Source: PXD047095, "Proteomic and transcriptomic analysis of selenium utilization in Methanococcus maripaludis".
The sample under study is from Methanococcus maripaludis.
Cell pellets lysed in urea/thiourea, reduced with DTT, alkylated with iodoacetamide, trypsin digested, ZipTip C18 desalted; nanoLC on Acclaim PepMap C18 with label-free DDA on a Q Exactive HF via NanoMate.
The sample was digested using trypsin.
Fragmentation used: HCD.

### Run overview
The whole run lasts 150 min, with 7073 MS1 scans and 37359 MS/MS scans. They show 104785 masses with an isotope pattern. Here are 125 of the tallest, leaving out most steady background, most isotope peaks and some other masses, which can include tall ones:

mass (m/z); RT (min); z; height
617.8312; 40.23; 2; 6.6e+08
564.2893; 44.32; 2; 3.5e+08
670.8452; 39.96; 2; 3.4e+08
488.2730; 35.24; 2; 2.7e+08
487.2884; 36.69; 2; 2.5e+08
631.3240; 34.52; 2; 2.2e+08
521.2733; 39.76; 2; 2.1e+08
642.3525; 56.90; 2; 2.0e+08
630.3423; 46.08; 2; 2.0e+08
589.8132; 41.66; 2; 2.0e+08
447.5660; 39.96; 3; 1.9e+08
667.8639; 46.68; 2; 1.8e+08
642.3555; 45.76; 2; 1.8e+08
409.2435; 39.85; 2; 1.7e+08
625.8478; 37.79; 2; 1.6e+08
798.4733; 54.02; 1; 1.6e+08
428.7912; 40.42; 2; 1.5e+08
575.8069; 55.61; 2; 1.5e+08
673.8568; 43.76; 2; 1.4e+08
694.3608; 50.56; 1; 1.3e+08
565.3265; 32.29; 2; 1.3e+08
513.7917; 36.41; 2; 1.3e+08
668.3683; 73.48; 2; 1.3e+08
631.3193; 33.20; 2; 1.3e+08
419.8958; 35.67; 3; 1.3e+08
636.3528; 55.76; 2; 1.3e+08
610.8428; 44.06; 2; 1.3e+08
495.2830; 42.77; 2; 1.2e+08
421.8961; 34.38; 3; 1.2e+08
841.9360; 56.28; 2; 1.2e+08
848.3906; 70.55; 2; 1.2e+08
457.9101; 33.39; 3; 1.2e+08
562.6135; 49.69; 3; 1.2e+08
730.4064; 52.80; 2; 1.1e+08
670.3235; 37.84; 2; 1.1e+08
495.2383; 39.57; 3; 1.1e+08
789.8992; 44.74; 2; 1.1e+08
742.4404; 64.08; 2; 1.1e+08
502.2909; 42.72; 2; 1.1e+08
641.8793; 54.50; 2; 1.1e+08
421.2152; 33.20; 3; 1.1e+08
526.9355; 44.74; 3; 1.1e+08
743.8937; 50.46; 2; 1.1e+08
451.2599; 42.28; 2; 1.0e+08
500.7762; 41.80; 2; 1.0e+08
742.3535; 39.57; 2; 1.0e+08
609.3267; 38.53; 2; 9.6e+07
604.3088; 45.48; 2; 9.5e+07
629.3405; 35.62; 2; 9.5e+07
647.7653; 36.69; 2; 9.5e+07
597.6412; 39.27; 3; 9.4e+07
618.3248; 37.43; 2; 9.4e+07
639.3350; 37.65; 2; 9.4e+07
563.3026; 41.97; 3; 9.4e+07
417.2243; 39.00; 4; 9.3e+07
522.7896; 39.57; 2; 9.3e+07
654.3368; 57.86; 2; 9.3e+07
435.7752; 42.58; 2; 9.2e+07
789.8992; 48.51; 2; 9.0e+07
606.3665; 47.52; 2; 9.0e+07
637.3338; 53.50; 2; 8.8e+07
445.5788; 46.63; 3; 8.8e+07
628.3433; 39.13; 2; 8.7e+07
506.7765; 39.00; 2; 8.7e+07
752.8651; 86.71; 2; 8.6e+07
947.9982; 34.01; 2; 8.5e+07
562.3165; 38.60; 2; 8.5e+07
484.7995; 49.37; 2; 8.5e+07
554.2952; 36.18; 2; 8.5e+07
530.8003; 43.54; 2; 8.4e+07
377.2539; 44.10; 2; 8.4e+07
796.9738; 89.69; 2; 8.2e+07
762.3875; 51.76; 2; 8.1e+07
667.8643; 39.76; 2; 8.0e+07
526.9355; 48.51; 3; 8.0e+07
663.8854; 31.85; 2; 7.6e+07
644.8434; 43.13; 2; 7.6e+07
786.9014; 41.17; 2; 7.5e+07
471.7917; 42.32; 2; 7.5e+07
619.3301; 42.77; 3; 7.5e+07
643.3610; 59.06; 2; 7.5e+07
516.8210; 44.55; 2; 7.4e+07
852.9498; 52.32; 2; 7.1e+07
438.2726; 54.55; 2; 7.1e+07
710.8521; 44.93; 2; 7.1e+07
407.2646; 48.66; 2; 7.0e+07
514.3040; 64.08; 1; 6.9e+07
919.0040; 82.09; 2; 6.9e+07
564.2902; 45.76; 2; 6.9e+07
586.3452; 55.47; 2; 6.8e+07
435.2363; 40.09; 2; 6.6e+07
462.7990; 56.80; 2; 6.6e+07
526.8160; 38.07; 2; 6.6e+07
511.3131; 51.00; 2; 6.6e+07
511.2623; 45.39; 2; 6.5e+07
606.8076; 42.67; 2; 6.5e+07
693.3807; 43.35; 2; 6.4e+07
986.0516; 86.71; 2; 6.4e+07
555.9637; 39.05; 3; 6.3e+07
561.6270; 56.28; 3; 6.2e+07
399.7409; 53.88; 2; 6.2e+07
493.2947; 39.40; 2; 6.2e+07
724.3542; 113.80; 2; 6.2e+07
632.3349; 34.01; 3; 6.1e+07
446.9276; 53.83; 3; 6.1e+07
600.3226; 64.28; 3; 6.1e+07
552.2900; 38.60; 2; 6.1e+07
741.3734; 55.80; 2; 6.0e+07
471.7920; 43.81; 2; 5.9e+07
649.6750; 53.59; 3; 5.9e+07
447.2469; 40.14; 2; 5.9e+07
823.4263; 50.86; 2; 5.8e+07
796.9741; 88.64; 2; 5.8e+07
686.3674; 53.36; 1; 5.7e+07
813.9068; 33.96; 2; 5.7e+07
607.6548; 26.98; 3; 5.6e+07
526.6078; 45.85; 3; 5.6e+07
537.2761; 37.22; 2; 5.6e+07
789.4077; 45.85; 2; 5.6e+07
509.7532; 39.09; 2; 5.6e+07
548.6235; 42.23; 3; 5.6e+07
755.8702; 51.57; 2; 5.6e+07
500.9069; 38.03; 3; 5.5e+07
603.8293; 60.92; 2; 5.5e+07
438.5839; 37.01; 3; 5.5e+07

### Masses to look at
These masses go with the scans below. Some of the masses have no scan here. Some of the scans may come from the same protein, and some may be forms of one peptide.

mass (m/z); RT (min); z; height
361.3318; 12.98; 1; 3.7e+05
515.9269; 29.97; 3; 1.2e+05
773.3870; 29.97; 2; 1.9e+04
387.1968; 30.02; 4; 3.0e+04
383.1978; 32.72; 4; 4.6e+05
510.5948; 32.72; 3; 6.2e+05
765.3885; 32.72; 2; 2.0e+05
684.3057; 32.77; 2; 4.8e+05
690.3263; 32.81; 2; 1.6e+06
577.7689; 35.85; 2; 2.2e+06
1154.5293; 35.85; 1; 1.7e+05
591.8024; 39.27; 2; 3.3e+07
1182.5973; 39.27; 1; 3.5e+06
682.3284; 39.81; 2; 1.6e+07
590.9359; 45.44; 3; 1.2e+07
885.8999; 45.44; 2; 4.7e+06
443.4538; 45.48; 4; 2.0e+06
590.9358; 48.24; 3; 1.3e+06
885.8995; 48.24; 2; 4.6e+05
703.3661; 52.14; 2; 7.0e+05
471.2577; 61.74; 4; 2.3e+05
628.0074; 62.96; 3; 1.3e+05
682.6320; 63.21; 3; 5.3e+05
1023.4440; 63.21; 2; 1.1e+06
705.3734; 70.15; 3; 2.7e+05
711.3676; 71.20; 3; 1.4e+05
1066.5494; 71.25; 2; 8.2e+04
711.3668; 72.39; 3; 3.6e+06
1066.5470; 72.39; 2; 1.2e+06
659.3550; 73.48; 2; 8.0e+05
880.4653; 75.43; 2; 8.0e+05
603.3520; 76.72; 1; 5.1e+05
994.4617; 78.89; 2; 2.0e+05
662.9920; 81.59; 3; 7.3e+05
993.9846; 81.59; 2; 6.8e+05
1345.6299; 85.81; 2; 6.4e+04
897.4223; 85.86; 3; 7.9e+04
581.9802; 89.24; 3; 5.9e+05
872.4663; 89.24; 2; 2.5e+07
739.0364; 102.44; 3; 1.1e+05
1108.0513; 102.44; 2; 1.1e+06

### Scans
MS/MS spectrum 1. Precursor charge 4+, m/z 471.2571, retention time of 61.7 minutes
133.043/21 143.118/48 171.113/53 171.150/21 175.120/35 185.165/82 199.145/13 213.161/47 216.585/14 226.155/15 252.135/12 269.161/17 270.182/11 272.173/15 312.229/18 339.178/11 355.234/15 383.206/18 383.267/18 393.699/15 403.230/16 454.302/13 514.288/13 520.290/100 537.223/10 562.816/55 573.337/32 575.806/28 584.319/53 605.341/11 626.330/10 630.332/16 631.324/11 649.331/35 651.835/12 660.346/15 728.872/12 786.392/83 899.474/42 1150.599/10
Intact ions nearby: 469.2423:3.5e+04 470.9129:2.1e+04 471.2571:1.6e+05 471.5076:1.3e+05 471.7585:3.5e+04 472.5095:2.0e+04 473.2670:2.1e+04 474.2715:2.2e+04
Peak identities:
m/z 133.043: Imm-C(cam)
m/z 143.118: internal-VA-CO
m/z 171.113: internal-VA
m/z 171.150: internal-VV-CO
m/z 175.120: y1
m/z 185.165: a2
m/z 199.145: internal-VV
m/z 213.161: b2
m/z 252.135: y4-NH3++
m/z 269.161: internal-PK[+43.0058]
m/z 270.182: internal-VVA
m/z 312.229: b3
m/z 383.267: b4
m/z 393.699: y6++
m/z 454.302: b5
m/z 520.290: y4
m/z 575.806: y9-NH3++
m/z 584.319: y9++
m/z 626.330: y10-NH3++
m/z 631.324: y5-H2O
m/z 649.331: y5
m/z 786.392: y6
m/z 899.474: y7
m/z 1150.599: y9-NH3
Ranked matches:
1) IVVAAC[+57.0215]TPK[+43.0058]IHEPTFR | 80%

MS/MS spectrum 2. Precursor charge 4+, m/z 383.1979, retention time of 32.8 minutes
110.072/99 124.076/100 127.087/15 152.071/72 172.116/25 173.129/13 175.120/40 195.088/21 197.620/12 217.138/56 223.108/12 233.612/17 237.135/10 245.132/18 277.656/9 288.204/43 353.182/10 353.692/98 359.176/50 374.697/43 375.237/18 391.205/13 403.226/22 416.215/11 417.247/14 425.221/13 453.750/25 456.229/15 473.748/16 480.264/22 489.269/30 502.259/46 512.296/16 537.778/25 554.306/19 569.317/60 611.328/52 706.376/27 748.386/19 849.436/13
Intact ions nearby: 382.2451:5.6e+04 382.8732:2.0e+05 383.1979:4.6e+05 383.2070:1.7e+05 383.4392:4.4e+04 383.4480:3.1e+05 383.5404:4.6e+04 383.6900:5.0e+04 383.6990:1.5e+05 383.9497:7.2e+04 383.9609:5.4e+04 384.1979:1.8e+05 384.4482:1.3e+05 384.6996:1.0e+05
Peak identities:
m/z 110.072: Imm-H
m/z 175.120: y1
m/z 195.088: internal-HG
m/z 217.138: a2
m/z 245.132: b2
m/z 277.656: y4++
m/z 288.204: y2
m/z 359.176: b3
m/z 374.697: y6++
m/z 391.205: y11+++
m/z 416.215: y7-H2O++
m/z 417.247: y3
m/z 425.221: y7++
m/z 456.229: b4
m/z 473.748: y8++
m/z 502.259: y9++
m/z 537.778: y10++
m/z 554.306: y4
m/z 611.328: y5
m/z 748.386: y6
m/z 849.436: y7
Ranked matches:
1) MINPAGPTHGHEIR | 99%

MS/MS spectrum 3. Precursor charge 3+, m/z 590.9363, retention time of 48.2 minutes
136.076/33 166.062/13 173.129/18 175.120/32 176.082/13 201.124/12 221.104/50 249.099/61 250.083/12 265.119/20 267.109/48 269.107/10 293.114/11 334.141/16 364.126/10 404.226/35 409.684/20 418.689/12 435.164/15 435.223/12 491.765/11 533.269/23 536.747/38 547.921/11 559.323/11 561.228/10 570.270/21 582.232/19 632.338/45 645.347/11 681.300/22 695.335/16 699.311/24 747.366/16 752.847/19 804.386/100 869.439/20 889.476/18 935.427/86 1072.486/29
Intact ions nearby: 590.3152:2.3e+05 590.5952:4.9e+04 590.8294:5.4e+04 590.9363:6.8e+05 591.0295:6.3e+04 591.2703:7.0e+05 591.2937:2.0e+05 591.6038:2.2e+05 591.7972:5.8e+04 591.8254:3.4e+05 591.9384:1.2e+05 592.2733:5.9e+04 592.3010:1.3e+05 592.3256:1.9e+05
Peak identities:
m/z 175.120: y1
m/z 249.099: b2-H2O
m/z 267.109: b2
m/z 269.107: internal-HM
m/z 334.141: internal-DAF
m/z 364.126: b3-H2O
m/z 404.226: y4
m/z 409.684: b7-H2O++
m/z 418.689: b7++
m/z 435.164: b4-H2O
m/z 533.269: y5
m/z 536.747: y10++
m/z 547.921: y15+++
m/z 561.228: b10-H2O++
m/z 582.232: b5-H2O
m/z 632.338: y6
m/z 681.300: b6-H2O
m/z 695.335: y13++
m/z 699.311: b6
m/z 747.366: y7
m/z 752.847: y14++
m/z 804.386: y8
m/z 935.427: y9
m/z 1072.486: y10
Ranked matches:
1) EHDAFVHMGDVEGATR | 99%

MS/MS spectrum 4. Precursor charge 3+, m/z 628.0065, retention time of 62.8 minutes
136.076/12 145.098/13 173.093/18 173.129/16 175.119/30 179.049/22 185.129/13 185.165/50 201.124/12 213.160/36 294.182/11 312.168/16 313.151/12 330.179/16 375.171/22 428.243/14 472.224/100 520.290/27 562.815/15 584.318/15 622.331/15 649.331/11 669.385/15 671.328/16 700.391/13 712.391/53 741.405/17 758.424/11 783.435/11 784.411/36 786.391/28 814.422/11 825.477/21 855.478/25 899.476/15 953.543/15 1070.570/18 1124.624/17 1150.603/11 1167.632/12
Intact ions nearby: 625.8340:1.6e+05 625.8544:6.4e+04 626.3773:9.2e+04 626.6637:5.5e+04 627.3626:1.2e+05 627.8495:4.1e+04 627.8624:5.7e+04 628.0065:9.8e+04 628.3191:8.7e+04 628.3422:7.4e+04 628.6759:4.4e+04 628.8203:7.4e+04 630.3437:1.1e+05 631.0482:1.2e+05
Peak identities:
m/z 175.119: y1
m/z 185.165: a2
m/z 213.160: b2
m/z 520.290: y4
m/z 584.318: y9++
m/z 622.331: prec-NH3+++
m/z 649.331: y5
m/z 786.391: y6
m/z 899.476: y7
m/z 1070.570: y8
m/z 1150.603: y9-NH3
m/z 1167.632: y9
Ranked matches:
1) IVVAAC[+57.0215]TPK[+43.0058]IHEPTFR | 90%

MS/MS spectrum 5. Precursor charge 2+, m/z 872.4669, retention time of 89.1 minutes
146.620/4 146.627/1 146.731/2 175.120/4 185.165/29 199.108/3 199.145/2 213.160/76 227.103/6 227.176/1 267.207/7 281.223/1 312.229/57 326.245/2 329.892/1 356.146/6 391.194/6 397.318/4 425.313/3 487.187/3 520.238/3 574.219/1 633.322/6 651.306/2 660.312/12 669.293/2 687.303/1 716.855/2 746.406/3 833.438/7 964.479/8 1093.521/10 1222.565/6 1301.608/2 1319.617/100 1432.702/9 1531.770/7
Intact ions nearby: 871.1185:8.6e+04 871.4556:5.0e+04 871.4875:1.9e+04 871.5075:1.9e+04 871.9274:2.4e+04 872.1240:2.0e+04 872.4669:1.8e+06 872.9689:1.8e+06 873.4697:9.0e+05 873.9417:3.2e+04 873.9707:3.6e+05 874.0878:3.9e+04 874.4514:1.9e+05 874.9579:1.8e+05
Peak identities:
m/z 175.120: y1
m/z 185.165: a2
m/z 199.108: internal-PE-CO
m/z 199.145: internal-VV
m/z 213.160: b2
m/z 227.103: internal-PE
m/z 227.176: internal-IL
m/z 312.229: b3
m/z 356.146: internal-PEE
m/z 391.194: y3
m/z 397.318: a4
m/z 425.313: b4
m/z 487.187: internal-PEEM
m/z 520.238: y4
m/z 574.219: internal-PEEMS
m/z 633.322: y5
m/z 651.306: y11-H2O++
m/z 660.312: y11++
m/z 687.303: internal-PEEMSI
m/z 716.855: y12++
m/z 746.406: y6
m/z 833.438: y7
m/z 964.479: y8
m/z 1093.521: y9
m/z 1222.565: y10
m/z 1301.608: y11-H2O
m/z 1319.617: y11
m/z 1432.702: y12
m/z 1531.770: y13
Ranked matches:
1) IVVIPEEMSILESER | 50%
2) LVVIPEEMSILESER | 50%
The sequence fits with Ile and with Leu.

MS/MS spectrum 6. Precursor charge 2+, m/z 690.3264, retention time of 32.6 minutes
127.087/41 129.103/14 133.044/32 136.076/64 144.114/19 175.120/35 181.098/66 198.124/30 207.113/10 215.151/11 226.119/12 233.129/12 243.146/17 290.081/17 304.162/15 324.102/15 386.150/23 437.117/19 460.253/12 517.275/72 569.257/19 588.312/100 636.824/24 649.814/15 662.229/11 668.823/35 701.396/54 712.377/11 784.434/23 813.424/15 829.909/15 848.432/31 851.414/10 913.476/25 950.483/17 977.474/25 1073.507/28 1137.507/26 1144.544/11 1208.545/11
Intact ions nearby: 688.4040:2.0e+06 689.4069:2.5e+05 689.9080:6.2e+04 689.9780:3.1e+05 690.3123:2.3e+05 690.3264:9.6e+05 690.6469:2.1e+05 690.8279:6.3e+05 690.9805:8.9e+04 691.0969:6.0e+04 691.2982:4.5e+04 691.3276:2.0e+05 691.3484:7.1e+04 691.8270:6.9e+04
Peak identities:
m/z 133.044: Imm-C(cam)
m/z 144.114: a1
m/z 175.120: y1
m/z 215.151: a2
m/z 226.119: b2-NH3
m/z 243.146: b2
m/z 290.081: internal-C[+57.0215]E
m/z 304.162: y2
m/z 386.150: b3-NH3
m/z 437.117: internal-C[+57.0215]EM[+15.9949]
m/z 460.253: y4
m/z 517.275: y5
m/z 569.257: y10++
m/z 588.312: y6
m/z 662.229: b5-NH3
m/z 701.396: y7
m/z 784.434: y8-CH4SO
m/z 848.432: y8
m/z 913.476: y9-CH4SO
m/z 977.474: y9
m/z 1073.507: y10-CH4SO
m/z 1137.507: y10
m/z 1144.544: y11-CH4SO
m/z 1208.545: y11
Ranked matches:
1) K[+43.0058]AC[+57.0215]EM[+15.9949]IAGGVER | 80%
2) [+43.0058]-KAC[+57.0215]EM[+15.9949]IAGGVER | 5%
Localization is not certain.

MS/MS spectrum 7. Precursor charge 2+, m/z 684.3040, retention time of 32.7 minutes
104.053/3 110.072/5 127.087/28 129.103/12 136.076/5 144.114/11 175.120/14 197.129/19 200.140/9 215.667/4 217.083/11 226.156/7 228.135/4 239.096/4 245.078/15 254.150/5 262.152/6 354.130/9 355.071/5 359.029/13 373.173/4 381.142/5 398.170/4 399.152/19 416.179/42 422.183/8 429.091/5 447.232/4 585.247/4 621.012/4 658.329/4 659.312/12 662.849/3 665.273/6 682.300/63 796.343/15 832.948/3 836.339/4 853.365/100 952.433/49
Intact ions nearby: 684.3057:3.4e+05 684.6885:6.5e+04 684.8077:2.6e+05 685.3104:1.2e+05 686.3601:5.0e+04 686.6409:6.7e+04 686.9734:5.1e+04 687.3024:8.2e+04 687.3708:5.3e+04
Peak identities:
m/z 136.076: Imm-Y
m/z 175.120: y1
m/z 217.083: a2
m/z 245.078: b2
m/z 262.152: y2
m/z 398.170: b3-H2O
m/z 399.152: b3-NH3
m/z 416.179: b3
m/z 422.183: y3
m/z 585.247: y4
m/z 665.273: y5-NH3
m/z 682.300: y5
m/z 796.343: y6
m/z 836.339: y7-NH3
m/z 853.365: y7
m/z 952.433: y8
Ranked matches:
1) DEK[+43.0058]VGNPYC[+57.0215]SR | 90%

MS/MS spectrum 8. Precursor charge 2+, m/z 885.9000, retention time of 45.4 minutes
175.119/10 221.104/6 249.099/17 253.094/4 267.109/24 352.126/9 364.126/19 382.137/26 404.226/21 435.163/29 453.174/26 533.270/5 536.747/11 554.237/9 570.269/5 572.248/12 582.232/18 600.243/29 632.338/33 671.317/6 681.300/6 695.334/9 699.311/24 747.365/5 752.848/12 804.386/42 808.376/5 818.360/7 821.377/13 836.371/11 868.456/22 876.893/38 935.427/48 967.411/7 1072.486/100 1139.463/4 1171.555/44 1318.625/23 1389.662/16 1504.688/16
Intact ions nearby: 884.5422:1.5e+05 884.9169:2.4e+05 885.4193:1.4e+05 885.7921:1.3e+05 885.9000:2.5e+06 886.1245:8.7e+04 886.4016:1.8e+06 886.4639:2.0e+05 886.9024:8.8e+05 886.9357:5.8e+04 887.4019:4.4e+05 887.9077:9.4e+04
The same neutral mass as scan 3, in a different charge state, but 3 min earlier. The peaks in common include scan 3's y6, y7, y8, y9, y10, y10++, y13++ and y14++.
Peak identities:
m/z 175.119: y1
m/z 249.099: b2-H2O
m/z 253.094: internal-HD
m/z 267.109: b2
m/z 364.126: b3-H2O
m/z 382.137: b3
m/z 404.226: y4
m/z 435.163: b4-H2O
m/z 453.174: b4
m/z 533.270: y5
m/z 536.747: y10++
m/z 572.248: a5
m/z 582.232: b5-H2O
m/z 600.243: b5
m/z 632.338: y6
m/z 671.317: a6
m/z 681.300: b6-H2O
m/z 695.334: y13++
m/z 699.311: b6
m/z 747.365: y7
m/z 752.848: y14++
m/z 804.386: y8
m/z 808.376: a7
m/z 818.360: b7-H2O
m/z 821.377: y15++
m/z 836.371: b7
m/z 876.893: prec-H2O++
m/z 935.427: y9
m/z 967.411: b8
m/z 1072.486: y10
m/z 1139.463: b10
m/z 1171.555: y11
m/z 1318.625: y12
m/z 1389.662: y13
m/z 1504.688: y14
Ranked matches:
1) EHDAFVHMGDVEGATR | 99%

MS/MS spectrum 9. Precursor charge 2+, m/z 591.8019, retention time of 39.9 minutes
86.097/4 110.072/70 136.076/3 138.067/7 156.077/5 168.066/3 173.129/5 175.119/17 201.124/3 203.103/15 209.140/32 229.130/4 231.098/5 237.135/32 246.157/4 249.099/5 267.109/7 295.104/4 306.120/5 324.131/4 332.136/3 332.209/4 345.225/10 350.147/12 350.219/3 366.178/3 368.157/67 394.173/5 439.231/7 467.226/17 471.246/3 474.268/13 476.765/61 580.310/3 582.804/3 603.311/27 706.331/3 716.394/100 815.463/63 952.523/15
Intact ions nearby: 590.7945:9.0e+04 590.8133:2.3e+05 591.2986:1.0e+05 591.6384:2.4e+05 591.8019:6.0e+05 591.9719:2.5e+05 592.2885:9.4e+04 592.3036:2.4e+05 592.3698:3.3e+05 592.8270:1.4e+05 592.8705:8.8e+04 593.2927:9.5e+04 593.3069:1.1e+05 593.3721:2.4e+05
Peak identities:
m/z 86.097: Imm-L/I
m/z 136.076: Imm-Y
m/z 173.129: a2
m/z 175.119: y1
m/z 201.124: b2
m/z 582.804: prec-H2O++
m/z 706.331: y6
Ranked matches:
1) TVYIQC[+57.0215]VGSR | 90%

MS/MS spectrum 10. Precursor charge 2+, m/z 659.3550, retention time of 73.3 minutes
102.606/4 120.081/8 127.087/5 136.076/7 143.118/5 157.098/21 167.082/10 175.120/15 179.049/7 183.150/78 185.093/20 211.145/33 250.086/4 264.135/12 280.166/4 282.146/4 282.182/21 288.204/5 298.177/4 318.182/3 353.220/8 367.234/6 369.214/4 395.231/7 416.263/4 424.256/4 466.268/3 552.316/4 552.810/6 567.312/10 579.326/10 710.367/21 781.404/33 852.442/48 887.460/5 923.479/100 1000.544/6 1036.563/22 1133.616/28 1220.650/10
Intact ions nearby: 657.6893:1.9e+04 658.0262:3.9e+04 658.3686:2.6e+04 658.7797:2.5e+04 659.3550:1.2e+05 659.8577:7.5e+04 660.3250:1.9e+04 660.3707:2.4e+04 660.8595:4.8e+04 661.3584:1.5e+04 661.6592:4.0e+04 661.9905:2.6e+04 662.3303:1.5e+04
Peak identities:
m/z 136.076: Imm-Y
m/z 157.098: a2
m/z 167.082: b2-H2O
m/z 175.120: y1
m/z 183.150: internal-PI-CO
m/z 185.093: b2
m/z 211.145: internal-PI
m/z 264.135: b3-H2O
m/z 280.166: internal-SPI-H2O
m/z 282.146: b3
m/z 282.182: internal-PIA
m/z 288.204: y2
m/z 298.177: internal-SPI
m/z 353.220: internal-PIAA
m/z 367.234: a4
m/z 369.214: internal-SPIA
m/z 395.231: b4
m/z 416.263: y3
m/z 424.256: internal-PIAAA
m/z 466.268: b5
m/z 567.312: y10++
m/z 579.326: y4
m/z 710.367: y5
m/z 781.404: y6
m/z 852.442: y7
m/z 923.479: y8
m/z 1036.563: y9
m/z 1133.616: y10
m/z 1220.650: y11
Ranked matches:
1) PSPIAAAMYQLR | 99%

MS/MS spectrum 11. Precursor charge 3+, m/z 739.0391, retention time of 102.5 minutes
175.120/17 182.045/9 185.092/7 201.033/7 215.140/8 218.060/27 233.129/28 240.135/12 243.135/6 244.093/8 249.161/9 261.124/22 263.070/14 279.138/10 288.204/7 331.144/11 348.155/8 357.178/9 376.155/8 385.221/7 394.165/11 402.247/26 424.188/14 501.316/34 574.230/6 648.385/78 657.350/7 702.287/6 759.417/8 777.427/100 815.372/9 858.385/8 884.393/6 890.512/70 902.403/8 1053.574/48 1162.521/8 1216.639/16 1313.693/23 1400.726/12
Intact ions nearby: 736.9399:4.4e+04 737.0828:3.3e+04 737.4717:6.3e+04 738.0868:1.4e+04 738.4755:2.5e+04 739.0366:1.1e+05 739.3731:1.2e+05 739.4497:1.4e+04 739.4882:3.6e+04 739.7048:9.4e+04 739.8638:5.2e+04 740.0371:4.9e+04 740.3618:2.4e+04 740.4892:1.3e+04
Peak identities:
m/z 175.120: y1
m/z 185.092: internal-SP
m/z 215.140: internal-LE-CO
m/z 218.060: b2
m/z 233.129: internal-PY-CO
m/z 243.135: internal-LE
m/z 244.093: internal-QD
m/z 261.124: internal-PY
m/z 288.204: y2
m/z 331.144: b3
m/z 348.155: internal-SPY
m/z 357.178: internal-LQD
m/z 385.221: y3-NH3
m/z 402.247: y3
m/z 424.188: internal-PYY
m/z 501.316: y4
m/z 574.230: b5
m/z 648.385: y5
m/z 657.350: y10++
m/z 702.287: b7
m/z 759.417: y6-H2O
m/z 777.427: y6
m/z 815.372: b8
m/z 884.393: b9-H2O
m/z 890.512: y7
m/z 902.403: b9
m/z 1053.574: y8
m/z 1162.521: b11
m/z 1216.639: y9
m/z 1313.693: y10
m/z 1400.726: y11
Ranked matches:
1) GC[+57.0215]LQDAGISPYYLEFVNIR | 99%

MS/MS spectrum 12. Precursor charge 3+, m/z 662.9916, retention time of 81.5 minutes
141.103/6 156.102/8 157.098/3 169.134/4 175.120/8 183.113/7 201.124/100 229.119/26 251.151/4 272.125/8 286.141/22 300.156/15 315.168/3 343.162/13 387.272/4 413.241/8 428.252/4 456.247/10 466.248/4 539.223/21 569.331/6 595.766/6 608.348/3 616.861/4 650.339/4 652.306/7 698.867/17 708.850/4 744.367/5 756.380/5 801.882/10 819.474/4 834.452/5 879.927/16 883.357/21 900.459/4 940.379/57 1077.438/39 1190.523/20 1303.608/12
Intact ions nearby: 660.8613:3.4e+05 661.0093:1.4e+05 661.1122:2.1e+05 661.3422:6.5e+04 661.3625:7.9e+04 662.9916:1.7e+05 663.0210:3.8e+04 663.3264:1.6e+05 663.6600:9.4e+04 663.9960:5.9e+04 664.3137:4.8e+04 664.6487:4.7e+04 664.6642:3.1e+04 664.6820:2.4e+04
Peak identities:
m/z 157.098: internal-GV
m/z 175.120: y1
m/z 201.124: a2
m/z 229.119: b2
m/z 251.151: internal-LH
m/z 272.125: internal-GVD
m/z 286.141: b3
m/z 300.156: internal-DAI
m/z 343.162: internal-GVDA
m/z 413.241: internal-DAII
m/z 539.223: y9++
m/z 595.766: y10++
m/z 652.306: y11++
m/z 708.850: y12++
m/z 744.367: y13++
m/z 801.882: y14++
m/z 879.927: y16++
m/z 883.357: y7
m/z 940.379: y8
m/z 1077.438: y9
m/z 1190.523: y10
m/z 1303.608: y11
Ranked matches:
1) DIGVDAIILHGPSGC[+57.0215]C[+57.0215]FR | 99%

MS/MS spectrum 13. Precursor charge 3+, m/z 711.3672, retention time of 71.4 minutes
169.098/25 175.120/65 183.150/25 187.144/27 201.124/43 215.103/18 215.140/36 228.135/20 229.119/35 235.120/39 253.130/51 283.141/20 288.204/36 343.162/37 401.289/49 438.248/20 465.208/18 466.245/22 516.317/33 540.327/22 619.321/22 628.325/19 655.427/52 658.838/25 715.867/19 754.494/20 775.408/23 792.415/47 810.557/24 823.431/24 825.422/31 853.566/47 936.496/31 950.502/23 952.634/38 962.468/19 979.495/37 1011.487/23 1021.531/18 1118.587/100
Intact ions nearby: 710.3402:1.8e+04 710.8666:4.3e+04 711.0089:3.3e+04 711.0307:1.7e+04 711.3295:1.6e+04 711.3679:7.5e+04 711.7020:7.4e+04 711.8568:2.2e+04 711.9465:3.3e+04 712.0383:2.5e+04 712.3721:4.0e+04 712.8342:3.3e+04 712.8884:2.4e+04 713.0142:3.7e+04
Peak identities:
m/z 175.120: y1
m/z 215.103: b2
m/z 228.135: internal-GAV
m/z 288.204: y2
m/z 401.289: y3
m/z 516.317: y4
m/z 619.321: y11-H2O++
m/z 628.325: y11++
m/z 792.415: y15++
m/z 950.502: y8
m/z 979.495: b18++
m/z 1021.531: y9
m/z 1118.587: y10
Ranked matches:
1) VDYK[+43.0058]TGAVHPAFTADDLIR | 85%

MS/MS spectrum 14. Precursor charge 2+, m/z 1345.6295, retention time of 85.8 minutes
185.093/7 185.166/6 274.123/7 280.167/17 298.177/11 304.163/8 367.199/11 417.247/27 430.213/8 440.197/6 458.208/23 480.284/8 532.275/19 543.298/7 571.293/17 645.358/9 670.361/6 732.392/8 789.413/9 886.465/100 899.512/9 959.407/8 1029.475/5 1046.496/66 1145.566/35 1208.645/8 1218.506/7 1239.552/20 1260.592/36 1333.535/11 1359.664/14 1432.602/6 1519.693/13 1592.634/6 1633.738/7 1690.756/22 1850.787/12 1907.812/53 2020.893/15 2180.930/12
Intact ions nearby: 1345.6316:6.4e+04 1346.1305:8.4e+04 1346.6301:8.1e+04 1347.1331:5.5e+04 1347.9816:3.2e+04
Peak identities:
m/z 185.093: internal-PS
m/z 185.166: a2
m/z 274.123: internal-LC[+57.0215]
m/z 280.167: internal-PSL-H2O
m/z 298.177: internal-PSL
m/z 304.163: y2
m/z 417.247: y3
m/z 458.208: internal-PSLC[+57.0215]
m/z 532.275: y4
m/z 571.293: internal-PSLC[+57.0215]I
m/z 645.358: y5
m/z 670.361: b6
m/z 732.392: y6
m/z 789.413: y7
m/z 886.465: y8
m/z 1029.475: y9-NH3
m/z 1046.496: y9
m/z 1145.566: y10
m/z 1239.552: y22++
m/z 1260.592: y11
m/z 1359.664: y12
m/z 1519.693: y13
m/z 1633.738: y14
m/z 1690.756: y15
m/z 1850.787: y16
m/z 1907.812: y17
m/z 2020.893: y18
m/z 2180.930: y19
Ranked matches:
1) IVPSLC[+57.0215]IGC[+57.0215]GNC[+57.0215]VDVC[+57.0215]PGSIDLER | 99%

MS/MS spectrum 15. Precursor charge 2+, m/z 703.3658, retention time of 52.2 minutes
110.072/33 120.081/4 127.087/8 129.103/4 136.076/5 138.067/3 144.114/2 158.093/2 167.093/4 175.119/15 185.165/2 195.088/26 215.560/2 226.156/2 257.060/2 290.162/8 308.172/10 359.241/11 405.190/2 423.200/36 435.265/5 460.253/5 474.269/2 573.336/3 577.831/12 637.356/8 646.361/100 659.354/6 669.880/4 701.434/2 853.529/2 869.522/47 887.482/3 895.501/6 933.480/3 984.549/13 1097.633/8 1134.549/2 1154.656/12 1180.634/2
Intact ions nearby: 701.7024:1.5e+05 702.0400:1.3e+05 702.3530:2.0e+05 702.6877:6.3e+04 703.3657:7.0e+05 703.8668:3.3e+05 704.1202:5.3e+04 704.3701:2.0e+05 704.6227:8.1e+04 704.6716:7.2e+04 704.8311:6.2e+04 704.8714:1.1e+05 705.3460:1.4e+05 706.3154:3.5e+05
Peak identities:
m/z 158.093: y1-NH3
m/z 175.119: y1
m/z 460.253: y4
m/z 573.336: y5
m/z 1097.633: y10-CH4SO
m/z 1154.656: y11-CH4SO
Ranked matches:
1) DAGELAKM[+15.9949]LGIDR picked at isotope +1 | 25%
2) DAAELGKM[+15.9949]LGIDR picked at isotope +1 | 25%
More than one sequence is compatible with the scan.

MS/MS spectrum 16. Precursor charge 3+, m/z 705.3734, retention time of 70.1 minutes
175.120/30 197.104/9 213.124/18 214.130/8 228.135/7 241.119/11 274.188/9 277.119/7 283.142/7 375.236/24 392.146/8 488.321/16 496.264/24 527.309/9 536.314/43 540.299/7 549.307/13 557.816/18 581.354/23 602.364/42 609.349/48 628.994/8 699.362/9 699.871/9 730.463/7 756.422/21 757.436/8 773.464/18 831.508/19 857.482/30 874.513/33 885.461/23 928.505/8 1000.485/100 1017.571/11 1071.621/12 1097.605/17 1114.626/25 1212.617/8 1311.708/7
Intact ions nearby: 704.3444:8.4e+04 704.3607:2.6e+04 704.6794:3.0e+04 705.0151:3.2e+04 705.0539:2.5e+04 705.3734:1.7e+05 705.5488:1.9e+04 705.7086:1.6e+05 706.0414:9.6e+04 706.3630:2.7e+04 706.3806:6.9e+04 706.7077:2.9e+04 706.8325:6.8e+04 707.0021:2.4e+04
Peak identities:
m/z 175.120: y1
m/z 197.104: b2-NH3
m/z 214.130: b2
m/z 228.135: internal-NI
m/z 274.188: y2
m/z 277.119: internal-FE
m/z 283.142: internal-PAN
m/z 375.236: y3
m/z 392.146: internal-FED
m/z 488.321: y4
m/z 496.264: b5
m/z 549.307: y9-NH3++
m/z 557.816: y9++
m/z 581.354: a6
m/z 602.364: y5
m/z 609.349: b6
m/z 730.463: y6
m/z 756.422: b7
m/z 831.508: y7
m/z 885.461: b8
m/z 1000.485: b9
m/z 1017.571: y8
m/z 1097.605: y9-NH3
m/z 1114.626: y9
m/z 1212.617: y10-NH3
Ranked matches:
1) GRPANIFEDPE[+57.0215]TKNLTVR | 90%

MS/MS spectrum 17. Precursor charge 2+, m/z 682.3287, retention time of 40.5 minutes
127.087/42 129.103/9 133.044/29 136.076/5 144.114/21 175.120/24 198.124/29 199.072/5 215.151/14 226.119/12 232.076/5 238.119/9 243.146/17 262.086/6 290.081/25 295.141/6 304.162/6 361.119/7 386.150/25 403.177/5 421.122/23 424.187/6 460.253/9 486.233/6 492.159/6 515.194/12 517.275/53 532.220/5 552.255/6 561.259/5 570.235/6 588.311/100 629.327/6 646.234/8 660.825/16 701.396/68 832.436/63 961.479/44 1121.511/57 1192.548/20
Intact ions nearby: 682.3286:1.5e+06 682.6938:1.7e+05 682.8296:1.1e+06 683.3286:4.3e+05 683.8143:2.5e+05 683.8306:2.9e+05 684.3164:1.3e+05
Peak identities:
m/z 133.044: Imm-C(cam)
m/z 144.114: a1
m/z 175.120: y1
m/z 215.151: a2
m/z 226.119: b2-NH3
m/z 232.076: internal-AC[+57.0215]
m/z 243.146: b2
m/z 262.086: internal-C[+57.0215]E-CO
m/z 290.081: internal-C[+57.0215]E
m/z 304.162: y2
m/z 361.119: internal-AC[+57.0215]E
m/z 386.150: b3-NH3
m/z 403.177: b3
m/z 421.122: internal-C[+57.0215]EM
m/z 460.253: y4
m/z 492.159: internal-AC[+57.0215]EM
m/z 515.194: b4-NH3
m/z 517.275: y5
m/z 532.220: b4
m/z 552.255: y10-H2O++
m/z 561.259: y10++
m/z 588.311: y6
m/z 646.234: b5-NH3
m/z 701.396: y7
m/z 832.436: y8
m/z 961.479: y9
m/z 1121.511: y10
m/z 1192.548: y11
Ranked matches:
1) K[+43.0058]AC[+57.0215]EMIAGGVER | 70%
2) [+43.0058]-KAC[+57.0215]EMIAGGVER | 15%
Localization is not certain.

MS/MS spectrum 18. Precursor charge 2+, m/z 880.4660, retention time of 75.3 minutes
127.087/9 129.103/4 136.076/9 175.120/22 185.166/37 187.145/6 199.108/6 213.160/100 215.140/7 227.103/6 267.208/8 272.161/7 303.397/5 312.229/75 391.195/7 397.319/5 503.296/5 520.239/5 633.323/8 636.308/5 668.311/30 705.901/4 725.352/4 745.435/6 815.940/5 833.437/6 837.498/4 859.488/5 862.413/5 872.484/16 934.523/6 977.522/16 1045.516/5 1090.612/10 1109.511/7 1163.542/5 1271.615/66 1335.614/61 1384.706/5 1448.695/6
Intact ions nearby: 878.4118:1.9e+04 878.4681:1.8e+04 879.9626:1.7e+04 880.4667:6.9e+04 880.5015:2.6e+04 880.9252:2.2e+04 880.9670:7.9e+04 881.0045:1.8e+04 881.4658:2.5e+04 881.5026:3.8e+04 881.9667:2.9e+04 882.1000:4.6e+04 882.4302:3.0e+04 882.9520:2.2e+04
Peak identities:
m/z 175.120: y1
m/z 185.166: a2
m/z 199.108: internal-PE-CO
m/z 213.160: b2
m/z 227.103: internal-PE
m/z 312.229: b3
m/z 391.195: y3
m/z 520.239: y4
m/z 633.323: y5
m/z 636.308: y11-CH4SO++
m/z 668.311: y11++
m/z 833.437: y7
m/z 1045.516: y9-CH4SO
m/z 1109.511: y9
m/z 1271.615: y11-CH4SO
m/z 1335.614: y11
m/z 1384.706: y12-CH4SO
m/z 1448.695: y12
Ranked matches:
1) IVVIPEEM[+15.9949]SILESER | 50%
2) LVVIPEEM[+15.9949]SILESER | 50%
The sequence fits with Ile and with Leu.

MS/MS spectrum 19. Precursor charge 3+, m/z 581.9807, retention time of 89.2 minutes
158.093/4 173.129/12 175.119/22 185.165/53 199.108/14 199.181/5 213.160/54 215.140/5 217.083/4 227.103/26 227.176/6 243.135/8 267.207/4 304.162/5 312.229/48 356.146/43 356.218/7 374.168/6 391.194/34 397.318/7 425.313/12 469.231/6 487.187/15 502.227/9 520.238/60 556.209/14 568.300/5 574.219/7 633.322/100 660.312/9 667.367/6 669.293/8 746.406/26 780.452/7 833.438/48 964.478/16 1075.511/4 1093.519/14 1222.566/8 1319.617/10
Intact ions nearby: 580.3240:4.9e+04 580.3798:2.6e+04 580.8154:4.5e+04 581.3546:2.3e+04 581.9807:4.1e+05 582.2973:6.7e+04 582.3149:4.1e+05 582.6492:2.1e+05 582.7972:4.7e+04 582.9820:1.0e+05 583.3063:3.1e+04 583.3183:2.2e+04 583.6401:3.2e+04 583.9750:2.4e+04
Peak identities:
m/z 158.093: y1-NH3
m/z 175.119: y1
m/z 185.165: a2
m/z 199.108: internal-PE-CO
m/z 199.181: internal-IL-CO
m/z 213.160: b2
m/z 215.140: internal-LE-CO
m/z 217.083: internal-ES
m/z 227.103: internal-PE
m/z 227.176: internal-IL
m/z 243.135: internal-LE
m/z 304.162: y2
m/z 312.229: b3
m/z 356.146: internal-PEE
m/z 356.218: internal-ILE
m/z 374.168: y3-NH3
m/z 391.194: y3
m/z 397.318: a4
m/z 425.313: b4
m/z 469.231: internal-IPEE
m/z 487.187: internal-PEEM
m/z 502.227: y4-H2O
m/z 520.238: y4
m/z 574.219: internal-PEEMS
m/z 633.322: y5
m/z 660.312: y11++
m/z 746.406: y6
m/z 780.452: b7
m/z 833.438: y7
m/z 964.478: y8
m/z 1075.511: y9-H2O
m/z 1093.519: y9
m/z 1222.566: y10
m/z 1319.617: y11
Ranked matches:
1) IVVIPEEMSILESER | 50%
2) LVVIPEEMSILESER | 50%
The sequence fits with Ile and with Leu.

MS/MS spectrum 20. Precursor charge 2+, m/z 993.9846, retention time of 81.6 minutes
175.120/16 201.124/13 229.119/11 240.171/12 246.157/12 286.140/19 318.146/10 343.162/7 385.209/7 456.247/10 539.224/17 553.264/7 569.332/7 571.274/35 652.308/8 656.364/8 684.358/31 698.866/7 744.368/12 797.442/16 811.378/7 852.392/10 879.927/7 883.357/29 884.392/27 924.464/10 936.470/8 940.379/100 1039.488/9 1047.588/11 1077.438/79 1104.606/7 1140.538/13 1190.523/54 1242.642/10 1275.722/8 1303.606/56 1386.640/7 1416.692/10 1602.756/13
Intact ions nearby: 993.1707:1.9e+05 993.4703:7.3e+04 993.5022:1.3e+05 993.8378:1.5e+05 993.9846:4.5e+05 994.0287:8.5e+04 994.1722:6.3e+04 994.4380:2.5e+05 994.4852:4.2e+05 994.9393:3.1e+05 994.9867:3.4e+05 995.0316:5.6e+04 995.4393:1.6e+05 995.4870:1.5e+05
The same neutral mass as scan 12, in a different charge state and at about the same time. Recurring here: scan 12's y8, y9, y9++, y10, y11, y11++, y13++ and y16++.
Peak identities:
m/z 175.120: y1
m/z 201.124: a2
m/z 229.119: b2
m/z 286.140: b3
m/z 343.162: internal-GVDA
m/z 385.209: b4
m/z 539.224: y9++
m/z 553.264: b6-H2O
m/z 571.274: b6
m/z 652.308: y11++
m/z 656.364: a7
m/z 684.358: b7
m/z 744.368: y13++
m/z 797.442: b8
m/z 879.927: y16++
m/z 883.357: y7
m/z 936.470: y17++
m/z 940.379: y8
m/z 1047.588: b10
m/z 1077.438: y9
m/z 1104.606: b11
m/z 1190.523: y10
m/z 1303.606: y11
m/z 1416.692: y12
m/z 1602.756: y14
Ranked matches:
1) DIGVDAIILHGPSGC[+57.0215]C[+57.0215]FR | 99%
Looks chimeric with: GYPGYM[+15.9949]YTDLAC[+57.0215]LYER [z=2] - b3 318.146, y6 811.378, y7 924.464, y8 1039.488, y9 1140.538

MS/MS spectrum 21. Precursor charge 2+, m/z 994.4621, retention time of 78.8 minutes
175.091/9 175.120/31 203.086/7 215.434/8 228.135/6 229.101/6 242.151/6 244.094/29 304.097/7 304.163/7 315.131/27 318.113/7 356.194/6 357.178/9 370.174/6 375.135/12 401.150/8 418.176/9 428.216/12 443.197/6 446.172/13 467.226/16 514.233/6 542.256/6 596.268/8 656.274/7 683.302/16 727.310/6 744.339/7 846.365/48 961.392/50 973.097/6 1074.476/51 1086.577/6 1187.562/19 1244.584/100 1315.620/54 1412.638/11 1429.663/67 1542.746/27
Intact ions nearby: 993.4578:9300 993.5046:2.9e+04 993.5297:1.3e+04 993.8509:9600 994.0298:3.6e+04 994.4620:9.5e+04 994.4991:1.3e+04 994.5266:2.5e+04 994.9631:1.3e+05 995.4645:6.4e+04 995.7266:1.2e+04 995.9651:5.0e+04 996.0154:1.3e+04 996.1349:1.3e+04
Peak identities:
m/z 175.091: a2
m/z 175.120: y1
m/z 203.086: b2
m/z 228.135: internal-LN
m/z 242.151: internal-GAL
m/z 244.094: internal-DGA
m/z 304.097: internal-MDG
m/z 304.163: y2
m/z 318.113: b3
m/z 356.194: internal-GALN
m/z 357.178: internal-DGAL
m/z 375.135: b4
m/z 418.176: a5
m/z 446.172: b5
m/z 467.226: y3
m/z 596.268: y4
m/z 656.274: b7-NH3
m/z 683.302: y5
m/z 727.310: b8-NH3
m/z 744.339: b8
m/z 846.365: y6
m/z 961.392: y7
m/z 1074.476: y8
m/z 1187.562: y9
m/z 1244.584: y10
m/z 1315.620: y11
m/z 1412.638: y12-NH3
m/z 1429.663: y12
m/z 1542.746: y13
Ranked matches:
1) AMDGALNAGLIDYSEYER | 99%

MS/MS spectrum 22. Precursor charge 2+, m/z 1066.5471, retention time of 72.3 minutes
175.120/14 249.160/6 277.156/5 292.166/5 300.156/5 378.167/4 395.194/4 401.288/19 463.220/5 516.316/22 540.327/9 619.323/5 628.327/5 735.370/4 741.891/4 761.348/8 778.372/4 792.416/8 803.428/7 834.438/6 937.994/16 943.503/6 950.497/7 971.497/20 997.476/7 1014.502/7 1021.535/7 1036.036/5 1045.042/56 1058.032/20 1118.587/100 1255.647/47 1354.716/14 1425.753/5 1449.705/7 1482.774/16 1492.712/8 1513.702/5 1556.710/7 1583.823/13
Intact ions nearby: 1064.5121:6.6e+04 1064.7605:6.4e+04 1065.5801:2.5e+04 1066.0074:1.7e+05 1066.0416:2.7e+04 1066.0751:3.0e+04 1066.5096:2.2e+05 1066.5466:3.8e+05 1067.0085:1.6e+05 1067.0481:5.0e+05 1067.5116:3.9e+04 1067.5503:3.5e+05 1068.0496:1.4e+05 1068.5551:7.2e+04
The same neutral mass as scan 13, in a different charge state. Recurring here: that scan's y1, y3, y4, y8, y9, y10, y11++ and y15++.
Peak identities:
m/z 175.120: y1
m/z 378.167: b3
m/z 401.288: y3
m/z 516.316: y4
m/z 619.323: y11-H2O++
m/z 628.327: y11++
m/z 741.891: y14++
m/z 761.348: b7-NH3
m/z 778.372: b7
m/z 792.416: y15++
m/z 803.428: y7
m/z 950.497: y8
m/z 997.476: b9-NH3
m/z 1014.502: b9
m/z 1021.535: y9
m/z 1058.032: prec-NH3++
m/z 1118.587: y10
m/z 1255.647: y11
m/z 1354.716: y12
m/z 1425.753: y13
m/z 1482.774: y14
m/z 1583.823: y15
Ranked matches:
1) VDYK[+43.0058]TGAVHPAFTADDLIR | 85%

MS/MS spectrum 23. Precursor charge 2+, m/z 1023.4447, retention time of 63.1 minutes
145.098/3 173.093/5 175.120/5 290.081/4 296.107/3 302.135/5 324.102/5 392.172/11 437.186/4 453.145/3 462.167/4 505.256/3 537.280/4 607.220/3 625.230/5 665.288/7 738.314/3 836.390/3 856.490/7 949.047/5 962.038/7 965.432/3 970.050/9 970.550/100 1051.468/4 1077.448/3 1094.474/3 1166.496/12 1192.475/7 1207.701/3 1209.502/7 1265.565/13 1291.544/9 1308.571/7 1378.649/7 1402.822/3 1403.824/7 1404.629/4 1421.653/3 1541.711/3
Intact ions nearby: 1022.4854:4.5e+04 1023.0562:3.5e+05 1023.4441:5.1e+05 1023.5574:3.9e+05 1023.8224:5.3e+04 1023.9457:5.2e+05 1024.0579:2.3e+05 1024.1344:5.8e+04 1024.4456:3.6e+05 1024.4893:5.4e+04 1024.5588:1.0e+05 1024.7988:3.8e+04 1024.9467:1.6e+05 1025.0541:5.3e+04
Peak identities:
m/z 145.098: a2
m/z 173.093: b2
m/z 175.120: y1
m/z 302.135: b3
m/z 392.172: y3
m/z 437.186: internal-C[+57.0215]YI
m/z 453.145: internal-EC[+57.0215]Y
m/z 462.167: b4
m/z 505.256: y4
m/z 607.220: b5-H2O
m/z 625.230: b5
m/z 665.288: y5
m/z 738.314: b6
m/z 836.390: y6
m/z 965.432: y7
m/z 1077.448: y8-NH3
m/z 1094.474: y8
m/z 1192.475: b10-H2O
m/z 1209.502: y9
m/z 1291.544: y10-NH3
m/z 1308.571: y10
m/z 1404.629: y11-NH3
m/z 1421.653: y11
Ranked matches:
1) TAEC[+57.0215]YIVDEEK[+43.0058]C[+57.0215]IGC[+57.0215]R | 90%

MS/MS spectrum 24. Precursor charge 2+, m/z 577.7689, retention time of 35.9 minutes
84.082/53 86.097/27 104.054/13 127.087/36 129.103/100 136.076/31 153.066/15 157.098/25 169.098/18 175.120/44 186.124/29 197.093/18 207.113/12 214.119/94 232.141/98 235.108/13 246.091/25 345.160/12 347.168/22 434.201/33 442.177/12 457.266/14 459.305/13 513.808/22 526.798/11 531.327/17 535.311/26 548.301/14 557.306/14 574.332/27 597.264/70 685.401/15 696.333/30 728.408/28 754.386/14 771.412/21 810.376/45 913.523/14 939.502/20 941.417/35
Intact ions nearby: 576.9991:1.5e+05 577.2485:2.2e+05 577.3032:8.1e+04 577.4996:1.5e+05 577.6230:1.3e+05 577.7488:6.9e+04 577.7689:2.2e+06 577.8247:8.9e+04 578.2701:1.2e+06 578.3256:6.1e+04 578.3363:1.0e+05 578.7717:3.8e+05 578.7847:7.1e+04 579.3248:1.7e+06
Peak identities:
m/z 104.054: Imm-M
m/z 136.076: Imm-Y
m/z 175.120: y1
m/z 186.124: a2
m/z 197.093: b2-NH3
m/z 214.119: b2
m/z 232.141: y2
m/z 246.091: internal-NM
m/z 345.160: b3
m/z 347.168: y3
m/z 434.201: y4
m/z 442.177: b4-NH3
m/z 597.264: y5
m/z 696.333: y6
m/z 810.376: y7
m/z 941.417: y8
Ranked matches:
1) VNMNVYSN[+0.9840]GR | 99%

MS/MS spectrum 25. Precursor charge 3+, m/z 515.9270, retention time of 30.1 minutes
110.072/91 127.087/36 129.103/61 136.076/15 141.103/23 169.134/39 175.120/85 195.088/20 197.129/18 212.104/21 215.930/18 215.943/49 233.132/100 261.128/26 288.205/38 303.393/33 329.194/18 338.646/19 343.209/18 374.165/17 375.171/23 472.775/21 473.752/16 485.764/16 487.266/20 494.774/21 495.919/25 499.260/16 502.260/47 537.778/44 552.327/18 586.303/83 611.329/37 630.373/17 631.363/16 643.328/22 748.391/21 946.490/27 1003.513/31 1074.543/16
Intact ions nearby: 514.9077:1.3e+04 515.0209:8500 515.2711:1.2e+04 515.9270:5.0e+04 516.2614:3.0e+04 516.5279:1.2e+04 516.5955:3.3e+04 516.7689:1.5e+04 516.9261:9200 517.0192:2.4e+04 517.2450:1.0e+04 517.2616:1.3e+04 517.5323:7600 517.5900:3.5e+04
Compared with scan 2, the neutral mass is about 16.00 Da heavier. Shared peaks include that scan's y1, y2, y5, y6, y8++, y9++ and y10++. Shifted by that mass: that scan's b2 to 261.128, b3 to 375.171.
Peak identities:
m/z 110.072: Imm-H
m/z 175.120: y1
m/z 195.088: internal-HG
m/z 197.129: b2-CH4SO
m/z 212.104: internal-NP
m/z 233.132: a2
m/z 261.128: b2
m/z 288.205: y2
m/z 375.171: b3
m/z 473.752: y8++
m/z 502.260: y9++
m/z 537.778: y10++
m/z 586.303: y11++
m/z 611.329: y5
m/z 643.328: y12++
m/z 748.391: y6
m/z 946.490: y8
m/z 1003.513: y9
m/z 1074.543: y10
Ranked matches:
1) M[+15.9949]INPAGPTHGHEIR | 99%

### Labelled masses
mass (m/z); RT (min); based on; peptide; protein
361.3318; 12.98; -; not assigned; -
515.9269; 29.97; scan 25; M[+15.9949]INPAGPTHGHEIR; hdrA
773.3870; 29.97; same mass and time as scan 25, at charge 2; M[+15.9949]INPAGPTHGHEIR; hdrA
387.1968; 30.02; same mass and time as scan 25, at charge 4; M[+15.9949]INPAGPTHGHEIR; hdrA
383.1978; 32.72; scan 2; MINPAGPTHGHEIR; hdrA
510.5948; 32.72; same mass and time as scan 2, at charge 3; MINPAGPTHGHEIR; hdrA
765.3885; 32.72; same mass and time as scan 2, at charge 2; MINPAGPTHGHEIR; hdrA
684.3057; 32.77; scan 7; DEK[+43.0058]VGNPYC[+57.0215]SR; hdrA
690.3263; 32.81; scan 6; K[+43.0058]AC[+57.0215]EM[+15.9949]IAGGVER (site uncertain); hdrA
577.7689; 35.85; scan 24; VNMNVYSN[+0.9840]GR; gatD
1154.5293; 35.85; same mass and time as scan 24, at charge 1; VNMNVYSN[+0.9840]GR; gatD
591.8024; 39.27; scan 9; TVYIQC[+57.0215]VGSR; hdrA
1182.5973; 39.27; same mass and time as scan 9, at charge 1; TVYIQC[+57.0215]VGSR; hdrA
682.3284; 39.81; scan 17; K[+43.0058]AC[+57.0215]EMIAGGVER (site uncertain); hdrA
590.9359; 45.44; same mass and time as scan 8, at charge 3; EHDAFVHMGDVEGATR; hdrA
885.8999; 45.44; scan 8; EHDAFVHMGDVEGATR; hdrA
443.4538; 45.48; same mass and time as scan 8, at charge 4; EHDAFVHMGDVEGATR; hdrA
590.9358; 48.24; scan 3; EHDAFVHMGDVEGATR; hdrA
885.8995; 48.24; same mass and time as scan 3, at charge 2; EHDAFVHMGDVEGATR; hdrA
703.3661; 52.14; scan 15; DAGELAKM[+15.9949]LGIDR picked at isotope +1 (only a guess); hdrA, if the peptide is right
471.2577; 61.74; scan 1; IVVAAC[+57.0215]TPK[+43.0058]IHEPTFR (uncertain); hdrA, if the peptide is right
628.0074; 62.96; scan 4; IVVAAC[+57.0215]TPK[+43.0058]IHEPTFR; hdrA
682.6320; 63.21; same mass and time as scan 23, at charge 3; TAEC[+57.0215]YIVDEEK[+43.0058]C[+57.0215]IGC[+57.0215]R; Energy-converting hydrogenase A subunit P (A0A8T4CM38)
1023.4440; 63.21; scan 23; TAEC[+57.0215]YIVDEEK[+43.0058]C[+57.0215]IGC[+57.0215]R; Energy-converting hydrogenase A subunit P (A0A8T4CM38)
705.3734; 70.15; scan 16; GRPANIFEDPE[+57.0215]TKNLTVR; hdrA
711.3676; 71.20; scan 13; VDYK[+43.0058]TGAVHPAFTADDLIR; gatD
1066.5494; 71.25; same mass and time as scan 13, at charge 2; VDYK[+43.0058]TGAVHPAFTADDLIR; gatD
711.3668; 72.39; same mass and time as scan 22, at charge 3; VDYK[+43.0058]TGAVHPAFTADDLIR; gatD
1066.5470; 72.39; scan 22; VDYK[+43.0058]TGAVHPAFTADDLIR; gatD
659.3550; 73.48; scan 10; PSPIAAAMYQLR; Putative methanogenesis marker 13 metalloprotein (A0A7J9S479)
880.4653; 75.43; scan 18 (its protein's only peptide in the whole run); IVVIPEEM[+15.9949]SILESER (I or L uncertain); arsA (rests on one peptide)
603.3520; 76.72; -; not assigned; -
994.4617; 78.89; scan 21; AMDGALNAGLIDYSEYER; Putative methanogenesis marker 13 metalloprotein (A0A7J9S479)
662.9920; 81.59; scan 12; DIGVDAIILHGPSGC[+57.0215]C[+57.0215]FR; Putative methanogenesis marker 13 metalloprotein (A0A7J9S479)
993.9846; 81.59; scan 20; DIGVDAIILHGPSGC[+57.0215]C[+57.0215]FR; Putative methanogenesis marker 13 metalloprotein (A0A7J9S479)
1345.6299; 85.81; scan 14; IVPSLC[+57.0215]IGC[+57.0215]GNC[+57.0215]VDVC[+57.0215]PGSIDLER; Energy-converting hydrogenase A subunit P (A0A8T4CM38)
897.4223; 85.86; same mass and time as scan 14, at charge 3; IVPSLC[+57.0215]IGC[+57.0215]GNC[+57.0215]VDVC[+57.0215]PGSIDLER; Energy-converting hydrogenase A subunit P (A0A8T4CM38)
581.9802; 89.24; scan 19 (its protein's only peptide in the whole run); IVVIPEEMSILESER (I or L uncertain); arsA (rests on one peptide)
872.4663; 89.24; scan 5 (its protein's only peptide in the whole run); IVVIPEEMSILESER (I or L uncertain); arsA (rests on one peptide)
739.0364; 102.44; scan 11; GC[+57.0215]LQDAGISPYYLEFVNIR; hdrA
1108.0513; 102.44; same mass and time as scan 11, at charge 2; GC[+57.0215]LQDAGISPYYLEFVNIR; hdrA

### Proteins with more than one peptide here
- Scans 2, 3, 4, 6, 7, 8, 9, 11, 16, 17 and 25: 8 peptides of H(2)/formate:CoB-CoM heterodisulfide,ferredoxin reductase subunit A (hdrA, Q6LWL2). These scans cover residues 66-128, 358-371, 381-401 and 455-472 of its 658 residues. Scans 1 and 15 may belong here too.
- Scans 10, 12, 20 and 21: 3 peptides of Putative methanogenesis marker 13 metalloprotein (HNP85_000006, A0A7J9S479). These scans cover residues 7-36 and 134-151 of its 366 residues.
- Scans 13, 22 and 24: 2 peptides of Glutamyl-tRNA(Gln) amidotransferase subunit D (gatD, P61400). These scans cover residues 89-107 and 355-364 of its 418 residues.
- Scans 14 and 23: 2 peptides of Energy-converting hydrogenase A subunit P (HNP85_001176, A0A8T4CM38). These scans cover residues 216-239 and 272-287 of its 393 residues.